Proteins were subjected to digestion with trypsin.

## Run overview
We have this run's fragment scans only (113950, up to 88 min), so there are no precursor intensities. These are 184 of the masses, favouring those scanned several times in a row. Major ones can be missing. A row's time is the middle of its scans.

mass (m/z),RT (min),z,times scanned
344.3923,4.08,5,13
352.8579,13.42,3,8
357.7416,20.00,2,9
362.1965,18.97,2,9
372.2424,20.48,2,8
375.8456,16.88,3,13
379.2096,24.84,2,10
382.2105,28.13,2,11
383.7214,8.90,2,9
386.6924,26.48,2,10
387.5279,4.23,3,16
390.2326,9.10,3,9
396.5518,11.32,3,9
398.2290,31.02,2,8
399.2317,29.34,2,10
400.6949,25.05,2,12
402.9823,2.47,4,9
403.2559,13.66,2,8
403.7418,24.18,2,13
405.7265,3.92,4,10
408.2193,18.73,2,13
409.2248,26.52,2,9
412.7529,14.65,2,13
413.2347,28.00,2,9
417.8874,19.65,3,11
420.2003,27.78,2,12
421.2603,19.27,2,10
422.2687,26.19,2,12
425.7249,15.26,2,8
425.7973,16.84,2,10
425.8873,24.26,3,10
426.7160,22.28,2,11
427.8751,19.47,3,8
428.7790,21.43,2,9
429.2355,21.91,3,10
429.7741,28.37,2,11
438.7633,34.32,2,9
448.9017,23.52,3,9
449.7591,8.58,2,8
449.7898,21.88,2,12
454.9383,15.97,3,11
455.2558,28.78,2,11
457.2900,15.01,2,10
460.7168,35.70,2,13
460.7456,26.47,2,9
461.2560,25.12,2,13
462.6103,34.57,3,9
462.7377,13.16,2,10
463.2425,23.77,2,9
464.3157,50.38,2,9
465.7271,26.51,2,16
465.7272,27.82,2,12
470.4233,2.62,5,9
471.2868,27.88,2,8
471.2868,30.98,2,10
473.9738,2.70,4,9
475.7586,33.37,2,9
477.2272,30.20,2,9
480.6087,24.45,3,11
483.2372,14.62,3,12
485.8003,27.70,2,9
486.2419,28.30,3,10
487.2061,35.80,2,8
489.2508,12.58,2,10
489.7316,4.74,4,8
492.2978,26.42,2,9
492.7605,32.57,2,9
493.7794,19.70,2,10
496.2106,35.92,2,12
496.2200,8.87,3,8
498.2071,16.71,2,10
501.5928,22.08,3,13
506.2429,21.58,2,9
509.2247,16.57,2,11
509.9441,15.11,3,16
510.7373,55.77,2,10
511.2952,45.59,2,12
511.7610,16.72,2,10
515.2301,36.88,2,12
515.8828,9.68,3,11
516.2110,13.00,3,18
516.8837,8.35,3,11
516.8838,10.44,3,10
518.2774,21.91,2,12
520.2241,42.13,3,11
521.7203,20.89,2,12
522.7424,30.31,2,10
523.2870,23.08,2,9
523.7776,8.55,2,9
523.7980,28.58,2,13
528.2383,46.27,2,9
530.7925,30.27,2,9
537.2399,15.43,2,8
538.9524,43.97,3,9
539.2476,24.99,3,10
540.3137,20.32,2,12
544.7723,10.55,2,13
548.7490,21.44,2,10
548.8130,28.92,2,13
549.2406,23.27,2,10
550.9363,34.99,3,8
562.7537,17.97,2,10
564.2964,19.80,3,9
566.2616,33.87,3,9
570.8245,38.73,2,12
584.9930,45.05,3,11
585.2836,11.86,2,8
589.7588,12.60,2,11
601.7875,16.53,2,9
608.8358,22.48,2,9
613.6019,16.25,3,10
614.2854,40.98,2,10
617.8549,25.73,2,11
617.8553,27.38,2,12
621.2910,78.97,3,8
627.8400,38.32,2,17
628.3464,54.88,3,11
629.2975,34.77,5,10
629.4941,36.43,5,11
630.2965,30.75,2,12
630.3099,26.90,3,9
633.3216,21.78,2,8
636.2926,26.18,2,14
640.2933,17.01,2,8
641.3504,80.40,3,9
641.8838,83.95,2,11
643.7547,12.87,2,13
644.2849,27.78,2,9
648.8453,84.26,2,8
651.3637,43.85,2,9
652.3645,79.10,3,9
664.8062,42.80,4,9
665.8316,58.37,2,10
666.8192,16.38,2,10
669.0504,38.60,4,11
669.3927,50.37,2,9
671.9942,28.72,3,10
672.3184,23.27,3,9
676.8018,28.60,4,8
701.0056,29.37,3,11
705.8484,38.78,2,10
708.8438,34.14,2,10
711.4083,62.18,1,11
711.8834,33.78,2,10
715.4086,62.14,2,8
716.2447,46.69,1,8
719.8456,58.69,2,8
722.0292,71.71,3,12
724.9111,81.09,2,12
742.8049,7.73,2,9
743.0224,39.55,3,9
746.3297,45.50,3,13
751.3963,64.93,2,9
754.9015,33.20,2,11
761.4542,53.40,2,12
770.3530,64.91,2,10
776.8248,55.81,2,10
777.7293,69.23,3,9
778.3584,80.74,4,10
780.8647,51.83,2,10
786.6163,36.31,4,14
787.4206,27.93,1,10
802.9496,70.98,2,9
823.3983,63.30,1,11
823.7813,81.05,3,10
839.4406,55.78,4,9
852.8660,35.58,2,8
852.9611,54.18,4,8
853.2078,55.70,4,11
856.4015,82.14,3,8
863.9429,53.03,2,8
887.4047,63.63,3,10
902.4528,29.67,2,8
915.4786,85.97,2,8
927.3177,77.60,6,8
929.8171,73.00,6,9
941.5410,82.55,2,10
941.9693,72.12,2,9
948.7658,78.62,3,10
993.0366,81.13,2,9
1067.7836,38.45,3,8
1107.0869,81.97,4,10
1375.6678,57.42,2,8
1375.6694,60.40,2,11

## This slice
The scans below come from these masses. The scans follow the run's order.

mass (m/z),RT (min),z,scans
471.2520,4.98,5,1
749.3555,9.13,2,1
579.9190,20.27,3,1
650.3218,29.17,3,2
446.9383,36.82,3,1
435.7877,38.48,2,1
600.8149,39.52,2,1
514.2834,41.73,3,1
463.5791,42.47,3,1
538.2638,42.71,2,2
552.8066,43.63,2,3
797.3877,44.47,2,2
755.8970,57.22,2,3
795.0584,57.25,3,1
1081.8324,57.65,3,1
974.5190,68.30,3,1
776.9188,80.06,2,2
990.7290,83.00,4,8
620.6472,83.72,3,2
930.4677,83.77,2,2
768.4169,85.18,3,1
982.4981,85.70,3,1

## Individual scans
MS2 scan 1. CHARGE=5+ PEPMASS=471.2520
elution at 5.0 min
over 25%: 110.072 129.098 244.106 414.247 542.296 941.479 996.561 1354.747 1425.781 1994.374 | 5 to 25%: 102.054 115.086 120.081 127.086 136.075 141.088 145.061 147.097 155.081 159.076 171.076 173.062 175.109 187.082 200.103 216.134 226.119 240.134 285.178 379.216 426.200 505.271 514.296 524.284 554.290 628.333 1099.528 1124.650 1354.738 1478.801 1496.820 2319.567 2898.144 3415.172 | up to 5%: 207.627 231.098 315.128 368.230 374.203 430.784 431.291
Proposed sequence: SSKPAAADGAAATEKPAAGASKPAAR [probable, 90%]
Peak annotations:
y4 414.247
y4²⁺ 207.627
y8²⁺ 379.216
y11 996.561
y12 1124.650
y14 1354.747
y15 1425.781
y16 1496.820
b6 542.296
y16-H2O 1478.801
b6-H2O 524.284
a6 514.296
internal-GAA 200.103
internal-PAA 240.134
internal-AADG 315.128
internal-KPAA 368.230
internal-PAAAD 426.200
immonium E 102.054

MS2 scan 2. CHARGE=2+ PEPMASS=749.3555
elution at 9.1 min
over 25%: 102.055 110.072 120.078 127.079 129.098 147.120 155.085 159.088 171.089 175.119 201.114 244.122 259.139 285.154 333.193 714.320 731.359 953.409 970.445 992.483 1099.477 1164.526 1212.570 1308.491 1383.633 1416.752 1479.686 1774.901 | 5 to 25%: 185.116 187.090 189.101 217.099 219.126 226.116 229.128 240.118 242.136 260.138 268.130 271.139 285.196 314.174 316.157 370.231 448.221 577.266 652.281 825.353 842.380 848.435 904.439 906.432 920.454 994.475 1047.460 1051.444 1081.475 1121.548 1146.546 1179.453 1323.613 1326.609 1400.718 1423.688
Proposed sequence: IGNLEQQHEDWK selected as M+1 [probable, 90%]
Peak annotations:
y2 333.193
y3 448.221
y4 577.266
y5 714.320
y6 842.380
y7 970.445
y8 1099.477
y9 1212.570
y10 1326.609
y11 1383.633
b3 285.154
b8 920.454
b10 1164.526
y6-NH3 825.353
y7-NH3 953.409
y8-H2O 1081.475
b3-NH3 268.130
immonium E 102.055
immonium H 110.072

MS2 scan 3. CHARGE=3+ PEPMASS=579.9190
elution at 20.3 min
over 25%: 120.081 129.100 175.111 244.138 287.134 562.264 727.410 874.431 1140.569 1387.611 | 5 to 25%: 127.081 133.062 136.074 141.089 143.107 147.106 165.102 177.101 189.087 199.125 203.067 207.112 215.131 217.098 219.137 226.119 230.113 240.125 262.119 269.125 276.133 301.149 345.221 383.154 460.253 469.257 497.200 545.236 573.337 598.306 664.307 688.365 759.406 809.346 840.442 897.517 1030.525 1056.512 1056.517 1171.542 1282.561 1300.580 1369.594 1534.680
Proposed sequence: SDFSEDSENKEFFR selected as M+1 [confident, 99%]
Peak annotations:
y3 469.257
y4 598.306
y6 840.442
y8 1056.512
y9 1171.542
y10 1300.580
y11 1387.611
y12 1534.680
b2 203.067
y10-H2O 1282.561
y11-H2O 1369.594
immonium F 120.081

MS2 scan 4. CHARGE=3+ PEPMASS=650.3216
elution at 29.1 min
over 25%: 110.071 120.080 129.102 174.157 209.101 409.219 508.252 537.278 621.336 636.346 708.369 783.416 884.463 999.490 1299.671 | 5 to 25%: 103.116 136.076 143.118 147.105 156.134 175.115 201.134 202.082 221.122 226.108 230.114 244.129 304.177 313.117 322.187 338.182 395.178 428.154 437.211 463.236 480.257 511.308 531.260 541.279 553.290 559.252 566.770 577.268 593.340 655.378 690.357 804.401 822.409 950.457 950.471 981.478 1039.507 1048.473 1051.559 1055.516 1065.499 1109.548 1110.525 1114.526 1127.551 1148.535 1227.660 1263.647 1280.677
Proposed sequence: HAIDAISNQDTFVQAYR [confident, 99%]
Peak annotations:
y2 338.182
y3 409.219
y4 537.278
y5 636.346
y6 783.416
y7 884.463
y8 999.490
y9 1127.551
b2 209.101
b3 322.187
b4 437.211
b5 508.252
b6 621.336
b7 708.369
b8 822.409
b9 950.471
b10 1065.499
y8-H2O 981.478
y9-H2O 1109.548
y9-NH3 1110.525
b3-H2O 304.177
b7-H2O 690.357
b8-H2O 804.401
b10-NH3 1048.473
b11-H2O 1148.535
a5 480.257
a6 593.340
internal-SN 202.082
immonium H 110.071
immonium F 120.080
immonium Y 136.076

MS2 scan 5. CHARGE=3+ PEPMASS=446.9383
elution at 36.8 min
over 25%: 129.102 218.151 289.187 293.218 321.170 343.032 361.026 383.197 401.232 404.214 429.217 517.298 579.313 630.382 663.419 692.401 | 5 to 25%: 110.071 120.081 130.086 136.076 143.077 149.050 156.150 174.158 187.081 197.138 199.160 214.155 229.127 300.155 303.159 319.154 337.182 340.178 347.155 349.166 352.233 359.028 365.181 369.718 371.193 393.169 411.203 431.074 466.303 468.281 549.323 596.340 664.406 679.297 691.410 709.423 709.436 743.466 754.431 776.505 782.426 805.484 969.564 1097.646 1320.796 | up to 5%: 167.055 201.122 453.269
Proposed sequence: QLKPELLLDAAK [confident, 99%]
Peak annotations:
y2 218.151
y3 289.187
y4 404.214
y5 517.298
y6 630.382
y7 743.466
y9 969.564
y10 1097.646
b5 596.340
b6 709.423
y1-H2O 129.102
y1-NH3 130.086
y2-NH3 201.122
b3-H2O 352.233
b5-NH3 579.313
b6-H2O 691.410
b6-NH3 692.401
b7-NH3 805.484
a2 214.155
internal-LDA 300.155
internal-LDAA 371.193
internal-PELL 453.269
internal-LKPE 468.281

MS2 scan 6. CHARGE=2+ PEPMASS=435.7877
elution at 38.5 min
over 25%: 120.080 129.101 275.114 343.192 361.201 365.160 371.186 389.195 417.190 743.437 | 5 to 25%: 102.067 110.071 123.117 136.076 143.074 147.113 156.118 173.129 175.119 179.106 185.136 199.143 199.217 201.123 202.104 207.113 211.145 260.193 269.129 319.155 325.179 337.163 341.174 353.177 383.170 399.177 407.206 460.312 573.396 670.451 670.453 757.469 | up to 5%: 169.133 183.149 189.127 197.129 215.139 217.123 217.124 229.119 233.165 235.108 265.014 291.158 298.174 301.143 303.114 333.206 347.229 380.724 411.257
Proposed sequence: ISPLLSIK [probable, 90%]
Peak annotations:
y1 147.113
y2 260.193
y3 347.229
y4 460.312
y5 573.396
y6 670.451
y7 757.469
b2 201.123
b3 298.174
b4 411.257
y1-H2O 129.101
a2 173.129

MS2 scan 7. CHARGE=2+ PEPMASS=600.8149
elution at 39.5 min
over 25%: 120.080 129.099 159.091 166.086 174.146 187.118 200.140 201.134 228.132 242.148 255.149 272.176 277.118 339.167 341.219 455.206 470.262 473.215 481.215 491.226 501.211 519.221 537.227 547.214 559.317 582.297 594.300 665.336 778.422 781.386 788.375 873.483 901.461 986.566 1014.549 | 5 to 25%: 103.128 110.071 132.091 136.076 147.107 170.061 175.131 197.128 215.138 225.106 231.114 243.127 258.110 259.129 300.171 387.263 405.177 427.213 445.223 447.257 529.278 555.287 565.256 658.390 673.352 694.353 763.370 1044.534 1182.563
Proposed sequence: WLLDNSPEVK [confident, 99%]
Peak annotations:
y5 559.317
y6 673.352
y7 788.375
y8 901.461
y9 1014.549
b2 300.171
a2 272.176
immonium W 159.091

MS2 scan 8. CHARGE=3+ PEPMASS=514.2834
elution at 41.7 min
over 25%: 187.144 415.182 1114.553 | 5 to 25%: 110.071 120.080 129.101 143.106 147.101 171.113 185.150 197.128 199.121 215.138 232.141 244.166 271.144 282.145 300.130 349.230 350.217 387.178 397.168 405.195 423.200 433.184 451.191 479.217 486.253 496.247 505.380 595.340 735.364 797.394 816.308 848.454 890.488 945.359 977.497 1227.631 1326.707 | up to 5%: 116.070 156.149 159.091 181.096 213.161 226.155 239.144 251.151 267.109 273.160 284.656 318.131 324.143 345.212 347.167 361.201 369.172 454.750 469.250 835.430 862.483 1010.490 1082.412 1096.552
Proposed sequence: TIVLHELDQFTPK [confident, 99%]
Peak annotations:
y2 244.166
y3 345.212
y6 735.364
y7 848.454
y8 977.497
y9 1114.553
y10 1227.631
y11 1326.707
b2 215.138
y1-H2O 129.101
y2-H2O 226.155
y9-H2O 1096.552
b2-H2O 197.128
a2 187.144
internal-VLH 350.217
immonium H 110.071
immonium F 120.080

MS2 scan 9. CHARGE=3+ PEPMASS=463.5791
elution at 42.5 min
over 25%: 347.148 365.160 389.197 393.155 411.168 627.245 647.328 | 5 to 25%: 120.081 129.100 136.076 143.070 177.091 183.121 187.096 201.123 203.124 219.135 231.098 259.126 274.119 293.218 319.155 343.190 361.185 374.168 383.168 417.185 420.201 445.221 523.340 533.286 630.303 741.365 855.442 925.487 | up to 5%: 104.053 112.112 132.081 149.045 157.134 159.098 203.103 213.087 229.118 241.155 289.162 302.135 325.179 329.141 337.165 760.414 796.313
Proposed sequence: EVVTEAINIMNR [probable, 90%]
Peak annotations:
y2 289.162
y3 420.201
y4 533.286
y5 647.328
y6 760.414
b2 229.118
y5-NH3 630.303
a2 201.123
immonium M 104.053

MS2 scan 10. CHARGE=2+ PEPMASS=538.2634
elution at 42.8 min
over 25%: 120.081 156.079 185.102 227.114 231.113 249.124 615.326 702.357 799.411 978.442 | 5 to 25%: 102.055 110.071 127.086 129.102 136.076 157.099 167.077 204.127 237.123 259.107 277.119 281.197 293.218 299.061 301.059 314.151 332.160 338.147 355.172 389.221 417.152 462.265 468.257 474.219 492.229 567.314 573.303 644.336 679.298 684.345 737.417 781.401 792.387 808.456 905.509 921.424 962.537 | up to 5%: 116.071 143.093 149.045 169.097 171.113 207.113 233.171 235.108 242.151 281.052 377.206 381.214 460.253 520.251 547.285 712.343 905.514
Proposed sequence: EFPSFIQAH [confident, 99%]
Peak annotations:
y1 156.079
y2 227.114
y3 355.172
y4 468.257
y5 615.326
y6 702.357
y7 799.411
b2 277.119
y3-NH3 338.147
y6-H2O 684.345
y7-H2O 781.401
b2-H2O 259.107
a1 102.055
a2 249.124
internal-SF-CO 207.113
internal-SF 235.108
internal-IQ 242.151
internal-FPS-H2O 314.151
internal-FPS 332.160
internal-FIQ 389.221
internal-FIQA 460.253
internal-PSFIQ 573.303
immonium H 110.071
immonium F 120.081

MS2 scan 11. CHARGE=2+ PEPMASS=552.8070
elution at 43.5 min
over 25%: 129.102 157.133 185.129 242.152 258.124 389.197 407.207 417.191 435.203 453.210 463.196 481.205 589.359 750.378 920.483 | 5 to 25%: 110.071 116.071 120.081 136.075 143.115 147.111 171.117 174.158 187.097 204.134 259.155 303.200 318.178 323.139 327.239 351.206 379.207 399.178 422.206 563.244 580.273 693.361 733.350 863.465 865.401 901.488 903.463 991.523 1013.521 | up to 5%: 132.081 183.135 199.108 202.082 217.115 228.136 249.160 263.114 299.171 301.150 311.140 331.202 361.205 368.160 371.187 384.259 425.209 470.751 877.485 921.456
Proposed sequence: LAGIGLFDNGK [confident, 99%]
Peak annotations:
y1 147.111
y2 204.134
y3 318.178
y5 580.273
y6 693.361
y7 750.378
y8 863.465
y9 920.483
y10 991.523
b2 185.129
b3 242.152
b9 901.488
y1-H2O 129.102
y3-NH3 301.150
y5-NH3 563.244
y7-NH3 733.350
y9-NH3 903.463
a2 157.133
internal-GIG 228.136
internal-AGIG 299.171
immonium F 120.081

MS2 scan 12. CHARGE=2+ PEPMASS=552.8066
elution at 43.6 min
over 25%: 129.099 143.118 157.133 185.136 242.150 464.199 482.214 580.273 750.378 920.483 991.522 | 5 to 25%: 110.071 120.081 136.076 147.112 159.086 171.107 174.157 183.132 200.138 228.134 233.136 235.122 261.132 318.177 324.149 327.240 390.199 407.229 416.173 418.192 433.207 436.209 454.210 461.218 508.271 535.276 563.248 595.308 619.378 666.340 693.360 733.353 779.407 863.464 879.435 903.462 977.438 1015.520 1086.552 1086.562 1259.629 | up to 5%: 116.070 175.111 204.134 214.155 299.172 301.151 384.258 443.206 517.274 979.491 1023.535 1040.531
Same precursor as scan 11 and at about the same time. Recurring here: scan 11's y2, y3, y5, y6, y7, y8, y9 and y10.
Proposed sequence: LAGIGLFDNGK [confident, 99%]
Peak annotations:
y1 147.112
y2 204.134
y3 318.177
y4 433.207
y5 580.273
y6 693.360
y7 750.378
y8 863.464
y9 920.483
y10 991.522
b3 242.150
y3-NH3 301.151
y5-NH3 563.248
y7-NH3 733.353
y9-NH3 903.462
a2 157.133
a3 214.155
internal-GIG 228.134
internal-AGIG 299.172
immonium F 120.081

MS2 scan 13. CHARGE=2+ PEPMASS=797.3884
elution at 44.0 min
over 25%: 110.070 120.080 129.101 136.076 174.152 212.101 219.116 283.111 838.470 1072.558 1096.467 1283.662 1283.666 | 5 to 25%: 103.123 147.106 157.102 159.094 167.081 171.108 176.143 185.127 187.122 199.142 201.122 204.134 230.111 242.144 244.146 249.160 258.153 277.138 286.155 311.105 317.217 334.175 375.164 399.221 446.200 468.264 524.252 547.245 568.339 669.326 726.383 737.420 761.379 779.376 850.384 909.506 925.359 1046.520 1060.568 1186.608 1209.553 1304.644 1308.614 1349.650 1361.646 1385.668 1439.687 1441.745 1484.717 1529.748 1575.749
Proposed sequence: M[+15.9949]YPNYATSFSVLGK [confident, 99%]
Peak annotations:
y2 204.134
y3 317.217
y7 737.420
y8 838.470
y9 909.506
y10 1072.558
y11 1186.608
y12 1283.662
b2 311.105
y1-H2O 129.101
a2 283.111
internal-FSV 334.175
internal-YPN 375.164
internal-PNYA 446.200
immonium F 120.080
immonium Y 136.076

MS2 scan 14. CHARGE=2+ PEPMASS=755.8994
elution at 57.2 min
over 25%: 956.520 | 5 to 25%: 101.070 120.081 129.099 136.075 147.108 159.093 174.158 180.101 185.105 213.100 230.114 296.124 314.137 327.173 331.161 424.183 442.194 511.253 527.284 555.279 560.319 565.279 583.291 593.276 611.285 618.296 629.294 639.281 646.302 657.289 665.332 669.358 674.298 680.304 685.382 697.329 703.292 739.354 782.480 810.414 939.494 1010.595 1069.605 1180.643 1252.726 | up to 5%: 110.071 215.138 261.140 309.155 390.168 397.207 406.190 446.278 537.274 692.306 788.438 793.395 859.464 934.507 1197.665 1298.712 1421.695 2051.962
Proposed sequence: DPTQLPADLNWIK [confident, 99%]
Peak annotations:
y3 446.278
y4 560.319
y6 788.438
y7 859.464
y8 956.520
y9 1069.605
y10 1197.665
y11 1298.712
b3 314.137
b4 442.194
b5 555.279
y8-NH3 939.494
y10-NH3 1180.643
b3-H2O 296.124
b4-H2O 424.183
a5 527.284
internal-LPAD 397.207
internal-PADLN 511.253
internal-PADLNW 697.329
immonium Q 101.070
immonium W 159.093

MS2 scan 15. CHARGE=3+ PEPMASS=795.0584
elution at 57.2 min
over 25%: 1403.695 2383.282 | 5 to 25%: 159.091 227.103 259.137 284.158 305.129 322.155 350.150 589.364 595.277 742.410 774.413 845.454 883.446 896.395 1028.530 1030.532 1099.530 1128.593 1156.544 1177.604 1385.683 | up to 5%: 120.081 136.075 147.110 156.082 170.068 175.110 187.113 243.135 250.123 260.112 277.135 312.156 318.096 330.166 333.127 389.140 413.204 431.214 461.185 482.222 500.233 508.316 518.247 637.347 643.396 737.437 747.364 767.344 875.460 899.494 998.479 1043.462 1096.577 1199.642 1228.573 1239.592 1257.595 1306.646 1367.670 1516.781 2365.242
Proposed sequence: WYSTLESIPEFGQAHEFLTK [confident, 99%]
Peak annotations:
y1 147.110
y4 508.316
y5 637.347
y6 774.413
y7 845.454
y9 1030.532
y10 1177.604
y11 1306.646
y12 1403.695
y13 1516.781
b2 350.150
y12-H2O 1385.683
a2 322.155
internal-PE 227.103
internal-LE 243.135
internal-LES-H2O 312.156
internal-LES 330.166
internal-STLE 431.214
immonium F 120.081
immonium Y 136.075
immonium W 159.091

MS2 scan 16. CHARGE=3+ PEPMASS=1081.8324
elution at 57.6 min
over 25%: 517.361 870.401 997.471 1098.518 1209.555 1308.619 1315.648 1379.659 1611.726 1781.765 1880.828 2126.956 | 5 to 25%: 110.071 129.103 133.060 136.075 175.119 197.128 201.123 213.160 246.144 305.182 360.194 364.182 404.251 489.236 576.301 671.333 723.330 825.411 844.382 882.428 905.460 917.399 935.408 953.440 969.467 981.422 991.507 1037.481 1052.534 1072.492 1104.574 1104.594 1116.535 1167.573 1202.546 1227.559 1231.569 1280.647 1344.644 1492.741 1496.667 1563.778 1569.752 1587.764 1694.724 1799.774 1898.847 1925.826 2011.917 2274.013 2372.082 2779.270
Proposed sequence: TVYVEHDIDGTHEDTSVLDFVFM[+15.9949]GDVGTK selected as M+1 [confident, 99%]
Peak annotations:
y3 305.182
y4 404.251
y6 576.301
y7 723.330
y8 870.401
y9 969.467
y10 1116.535
y11 1231.569
y12 1344.644
b2 201.123
b3 364.182
b7 844.382
b9 1072.492
b13 1496.667
b16 1799.774
b17 1898.847
b18 2011.917
b19 2126.956
b20 2274.013
y1-H2O 129.103
y10-CH4SO 1052.534
y10-H2O 1098.518
y11-CH4SO 1167.573
y12-CH4SO 1280.647
b15-H2O 1694.724
b16-H2O 1781.765
b17-H2O 1880.828
b18-H2O²⁺ 997.471
internal-VL 213.160
immonium H 110.071
immonium Y 136.075

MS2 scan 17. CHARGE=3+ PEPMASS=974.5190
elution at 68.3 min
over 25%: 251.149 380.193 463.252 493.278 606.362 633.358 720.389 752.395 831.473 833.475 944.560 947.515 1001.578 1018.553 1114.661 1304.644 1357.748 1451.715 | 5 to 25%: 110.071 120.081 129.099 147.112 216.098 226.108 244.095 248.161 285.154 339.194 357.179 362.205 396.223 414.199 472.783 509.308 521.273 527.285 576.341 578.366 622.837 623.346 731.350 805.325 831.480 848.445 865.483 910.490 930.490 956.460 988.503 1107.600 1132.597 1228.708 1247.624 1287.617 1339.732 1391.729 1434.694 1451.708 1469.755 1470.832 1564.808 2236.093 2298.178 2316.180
Proposed sequence: LHEILPQLGINEIFGDNANLSGITNTK [confident, 99%]
Peak annotations:
y1 147.112
y2 248.161
y3 362.205
y4 463.252
y5 576.341
y6 633.358
y7 720.389
y8 833.475
y9 947.515
y10 1018.553
y11 1132.597
y12 1247.624
y13 1304.644
y14 1451.715
y15 1564.808
y22 2316.180
b2 251.149
b3 380.193
b4 493.278
b5 606.362
b7 831.473
b8 944.560
b8²⁺ 472.783
b9 1001.578
b10 1114.661
b11 1228.708
b12 1357.748
b13 1470.832
y9-NH3 930.490
y13-NH3 1287.617
y14-NH3 1434.694
y22-H2O 2298.178
b12-H2O 1339.732
a5 578.366
internal-TN 216.098
internal-NE 244.095
internal-GIN 285.154
internal-INE 357.179
internal-PQLG 396.223
internal-GINE 414.199
internal-PQLGI 509.308
immonium H 110.071
immonium F 120.081

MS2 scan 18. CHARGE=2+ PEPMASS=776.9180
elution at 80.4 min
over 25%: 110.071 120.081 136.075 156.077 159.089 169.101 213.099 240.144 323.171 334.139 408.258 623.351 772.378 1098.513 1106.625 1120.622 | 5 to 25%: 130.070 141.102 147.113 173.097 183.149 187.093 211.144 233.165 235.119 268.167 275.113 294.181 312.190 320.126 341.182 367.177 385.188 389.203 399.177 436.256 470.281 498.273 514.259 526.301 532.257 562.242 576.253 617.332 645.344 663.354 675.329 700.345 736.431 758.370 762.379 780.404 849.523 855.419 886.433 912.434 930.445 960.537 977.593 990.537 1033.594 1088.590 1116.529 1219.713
Proposed sequence: DAFIEQLLPHLEK [confident, 99%]
Peak annotations:
y1 147.113
y4 526.301
y5 623.351
y6 736.431
y7 849.523
y8 977.593
y9 1106.625
y10 1219.713
b3 334.139
y8-NH3 960.537
immonium H 110.071
immonium F 120.081

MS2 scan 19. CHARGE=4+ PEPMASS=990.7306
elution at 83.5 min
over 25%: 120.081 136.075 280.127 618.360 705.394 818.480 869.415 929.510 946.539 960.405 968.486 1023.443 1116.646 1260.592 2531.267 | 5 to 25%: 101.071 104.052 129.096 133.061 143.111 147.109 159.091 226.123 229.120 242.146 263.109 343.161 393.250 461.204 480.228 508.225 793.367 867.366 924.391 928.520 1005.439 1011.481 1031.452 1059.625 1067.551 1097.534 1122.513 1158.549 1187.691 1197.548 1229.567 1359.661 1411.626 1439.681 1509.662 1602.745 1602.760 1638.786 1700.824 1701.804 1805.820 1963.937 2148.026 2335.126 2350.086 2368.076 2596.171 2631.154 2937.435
Proposed sequence: GVMGYTEDAVVSSDFLGDTHSSIFDAAAGIQLSPQFVK [probable, 90%]
Peak annotations:
y3 393.250
y5 618.360
y6 705.394
y7 818.480
y8 946.539
y9 1059.625
y10 1116.646
y11 1187.691
y28 2937.435
b5 508.225
b9 924.391
b10 1023.443
b11 1122.513
b14 1411.626
b25 2631.154
y8-H2O 928.520
y8-NH3 929.510
y24-H2O 2531.267
b10-H2O 1005.439
a5 480.228
immonium Q 101.071
immonium M 104.052
immonium F 120.081
immonium Y 136.075

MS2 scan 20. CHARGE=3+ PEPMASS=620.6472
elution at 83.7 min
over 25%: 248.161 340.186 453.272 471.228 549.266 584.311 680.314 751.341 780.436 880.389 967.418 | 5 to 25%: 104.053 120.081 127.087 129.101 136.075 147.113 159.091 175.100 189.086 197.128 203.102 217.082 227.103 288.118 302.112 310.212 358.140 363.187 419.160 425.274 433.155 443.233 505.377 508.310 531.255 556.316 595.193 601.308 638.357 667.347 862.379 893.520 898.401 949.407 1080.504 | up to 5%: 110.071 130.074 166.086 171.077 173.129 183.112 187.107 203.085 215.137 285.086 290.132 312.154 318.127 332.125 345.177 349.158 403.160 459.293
Proposed sequence: MPELIPVLSEAMWDTK [confident, 99%]
Peak annotations:
y1 147.113
y2 248.161
y3 363.187
y4 549.266
y5 680.314
y6 751.341
y7 880.389
y8 967.418
y9 1080.504
b3 358.140
b4 471.228
b5 584.311
b7 780.436
b8 893.520
y1-H2O 129.101
y3-H2O 345.177
y4-H2O 531.255
y7-H2O 862.379
y8-H2O 949.407
a4 443.233
a5 556.316
internal-SE-CO 189.086
internal-PV 197.128
internal-AM 203.085
internal-SE 217.082
internal-PE 227.103
internal-SEA 288.118
internal-MW-CO 290.132
internal-WD 302.112
internal-IPV 310.212
internal-MW 318.127
internal-EAM 332.125
internal-PEL 340.186
internal-WDT 403.160
internal-SEAM 419.160
internal-MWD 433.155
internal-PELI 453.272
immonium M 104.053
immonium W 159.091

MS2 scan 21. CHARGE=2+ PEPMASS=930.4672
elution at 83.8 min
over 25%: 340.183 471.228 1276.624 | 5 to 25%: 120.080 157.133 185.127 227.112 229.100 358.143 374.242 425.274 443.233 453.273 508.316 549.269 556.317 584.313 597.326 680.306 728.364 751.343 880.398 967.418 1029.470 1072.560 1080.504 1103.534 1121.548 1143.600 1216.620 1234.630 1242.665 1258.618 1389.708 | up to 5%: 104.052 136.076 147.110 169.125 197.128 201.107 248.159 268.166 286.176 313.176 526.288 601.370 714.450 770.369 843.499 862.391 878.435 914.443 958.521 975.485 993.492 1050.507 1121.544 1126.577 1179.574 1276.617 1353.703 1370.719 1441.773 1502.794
The same neutral mass as scan 20, in a different charge state and at about the same time. The peaks in common include scan 20's b5, y1, y2, y4, y5, y6, y8 and y9.
Proposed sequence: MPELIPVLSEAMWDTK [confident, 99%]
Peak annotations:
y1 147.110
y2 248.159
y4 549.269
y5 680.306
y6 751.343
y8 967.418
y9 1080.504
y10 1179.574
y11 1276.624
y12 1389.708
y13 1502.794
b2 229.100
b3 358.143
b4 471.228
b5 584.313
y11-H2O 1258.618
a2 201.107
a4 443.233
a5 556.317
internal-PV 197.128
internal-PELI 453.273
internal-PVLSE 526.288
internal-PVLSEA 597.326
immonium M 104.052

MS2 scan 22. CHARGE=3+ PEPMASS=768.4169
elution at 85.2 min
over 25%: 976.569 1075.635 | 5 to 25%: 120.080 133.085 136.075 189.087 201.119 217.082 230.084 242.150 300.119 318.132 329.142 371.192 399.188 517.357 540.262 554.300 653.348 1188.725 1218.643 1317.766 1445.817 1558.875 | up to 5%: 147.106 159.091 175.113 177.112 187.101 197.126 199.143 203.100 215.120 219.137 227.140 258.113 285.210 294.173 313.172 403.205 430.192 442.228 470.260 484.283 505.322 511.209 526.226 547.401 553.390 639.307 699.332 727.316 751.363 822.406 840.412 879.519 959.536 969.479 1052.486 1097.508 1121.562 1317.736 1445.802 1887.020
Proposed sequence: SETVNDVLQEIVPLLLHNNR [confident, 99%]
Peak annotations:
y3 403.205
y4 540.262
y5 653.348
y7 879.519
y8 976.569
y9 1075.635
y10 1188.725
y11 1317.766
y12 1445.817
y16 1887.020
b2 217.082
b3 318.132
y8-NH3 959.536
b3-H2O 300.119
b4-H2O 399.188
b7-H2O 727.316
b8-H2O 840.412
b10-H2O 1097.508
a2 189.087
internal-VP 197.126
internal-LQ 242.150
internal-LQE 371.192
internal-TVND 430.192
internal-NDVL 442.228
internal-VLQE 470.260

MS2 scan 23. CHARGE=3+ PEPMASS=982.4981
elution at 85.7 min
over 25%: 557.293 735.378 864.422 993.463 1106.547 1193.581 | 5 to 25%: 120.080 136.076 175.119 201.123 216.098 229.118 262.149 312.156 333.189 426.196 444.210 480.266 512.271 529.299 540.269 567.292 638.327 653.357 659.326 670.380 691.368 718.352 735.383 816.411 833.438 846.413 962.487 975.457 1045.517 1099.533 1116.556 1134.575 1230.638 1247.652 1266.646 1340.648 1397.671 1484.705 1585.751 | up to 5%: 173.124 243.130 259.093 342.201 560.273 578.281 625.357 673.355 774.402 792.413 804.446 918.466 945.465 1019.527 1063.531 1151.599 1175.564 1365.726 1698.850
Proposed sequence: DLTNLLYETALLTSGFSLEEPASFASR [confident, 99%]
Peak annotations:
y1 175.119
y2 262.149
y3 333.189
y5 567.292
y6 638.327
y7 735.378
y8 864.422
y9 993.463
y10 1106.547
y11 1193.581
y12 1340.648
y13 1397.671
y14 1484.705
y15 1585.751
y16 1698.850
b2 229.118
b4 444.210
b5 557.293
b6 670.380
b7 833.438
b8 962.487
b9 1063.531
b10 1134.575
b11 1247.652
y7-NH3 718.352
y8-H2O 846.413
y9-H2O 975.457
y11-H2O 1175.564
b3-H2O 312.156
b4-H2O 426.196
b5-NH3 540.269
b6-NH3 653.357
b7-NH3 816.411
b8-NH3 945.465
b9-H2O 1045.517
b10-H2O 1116.556
b11-NH3 1230.638
a2 201.123
a5 529.299
internal-TN 216.098
internal-EE 259.093
immonium F 120.080
immonium Y 136.076

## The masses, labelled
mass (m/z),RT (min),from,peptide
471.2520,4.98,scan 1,SSKPAAADGAAATEKPAAGASKPAAR
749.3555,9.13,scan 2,IGNLEQQHEDWK selected as M+1
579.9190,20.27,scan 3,SDFSEDSENKEFFR selected as M+1
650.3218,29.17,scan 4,HAIDAISNQDTFVQAYR
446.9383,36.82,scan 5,QLKPELLLDAAK
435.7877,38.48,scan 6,ISPLLSIK
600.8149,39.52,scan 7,WLLDNSPEVK
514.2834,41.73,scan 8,TIVLHELDQFTPK
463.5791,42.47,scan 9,EVVTEAINIMNR
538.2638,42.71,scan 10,EFPSFIQAH
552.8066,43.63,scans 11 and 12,LAGIGLFDNGK
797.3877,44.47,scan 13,M[+15.9949]YPNYATSFSVLGK
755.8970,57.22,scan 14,DPTQLPADLNWIK
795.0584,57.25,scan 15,WYSTLESIPEFGQAHEFLTK
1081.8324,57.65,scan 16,TVYVEHDIDGTHEDTSVLDFVFM[+15.9949]GDVGTK selected as M+1
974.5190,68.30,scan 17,LHEILPQLGINEIFGDNANLSGITNTK
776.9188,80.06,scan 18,DAFIEQLLPHLEK
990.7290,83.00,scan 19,GVMGYTEDAVVSSDFLGDTHSSIFDAAAGIQLSPQFVK
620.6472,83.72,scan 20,MPELIPVLSEAMWDTK
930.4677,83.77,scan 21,MPELIPVLSEAMWDTK
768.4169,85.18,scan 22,SETVNDVLQEIVPLLLHNNR
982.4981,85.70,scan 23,DLTNLLYETALLTSGFSLEEPASFASR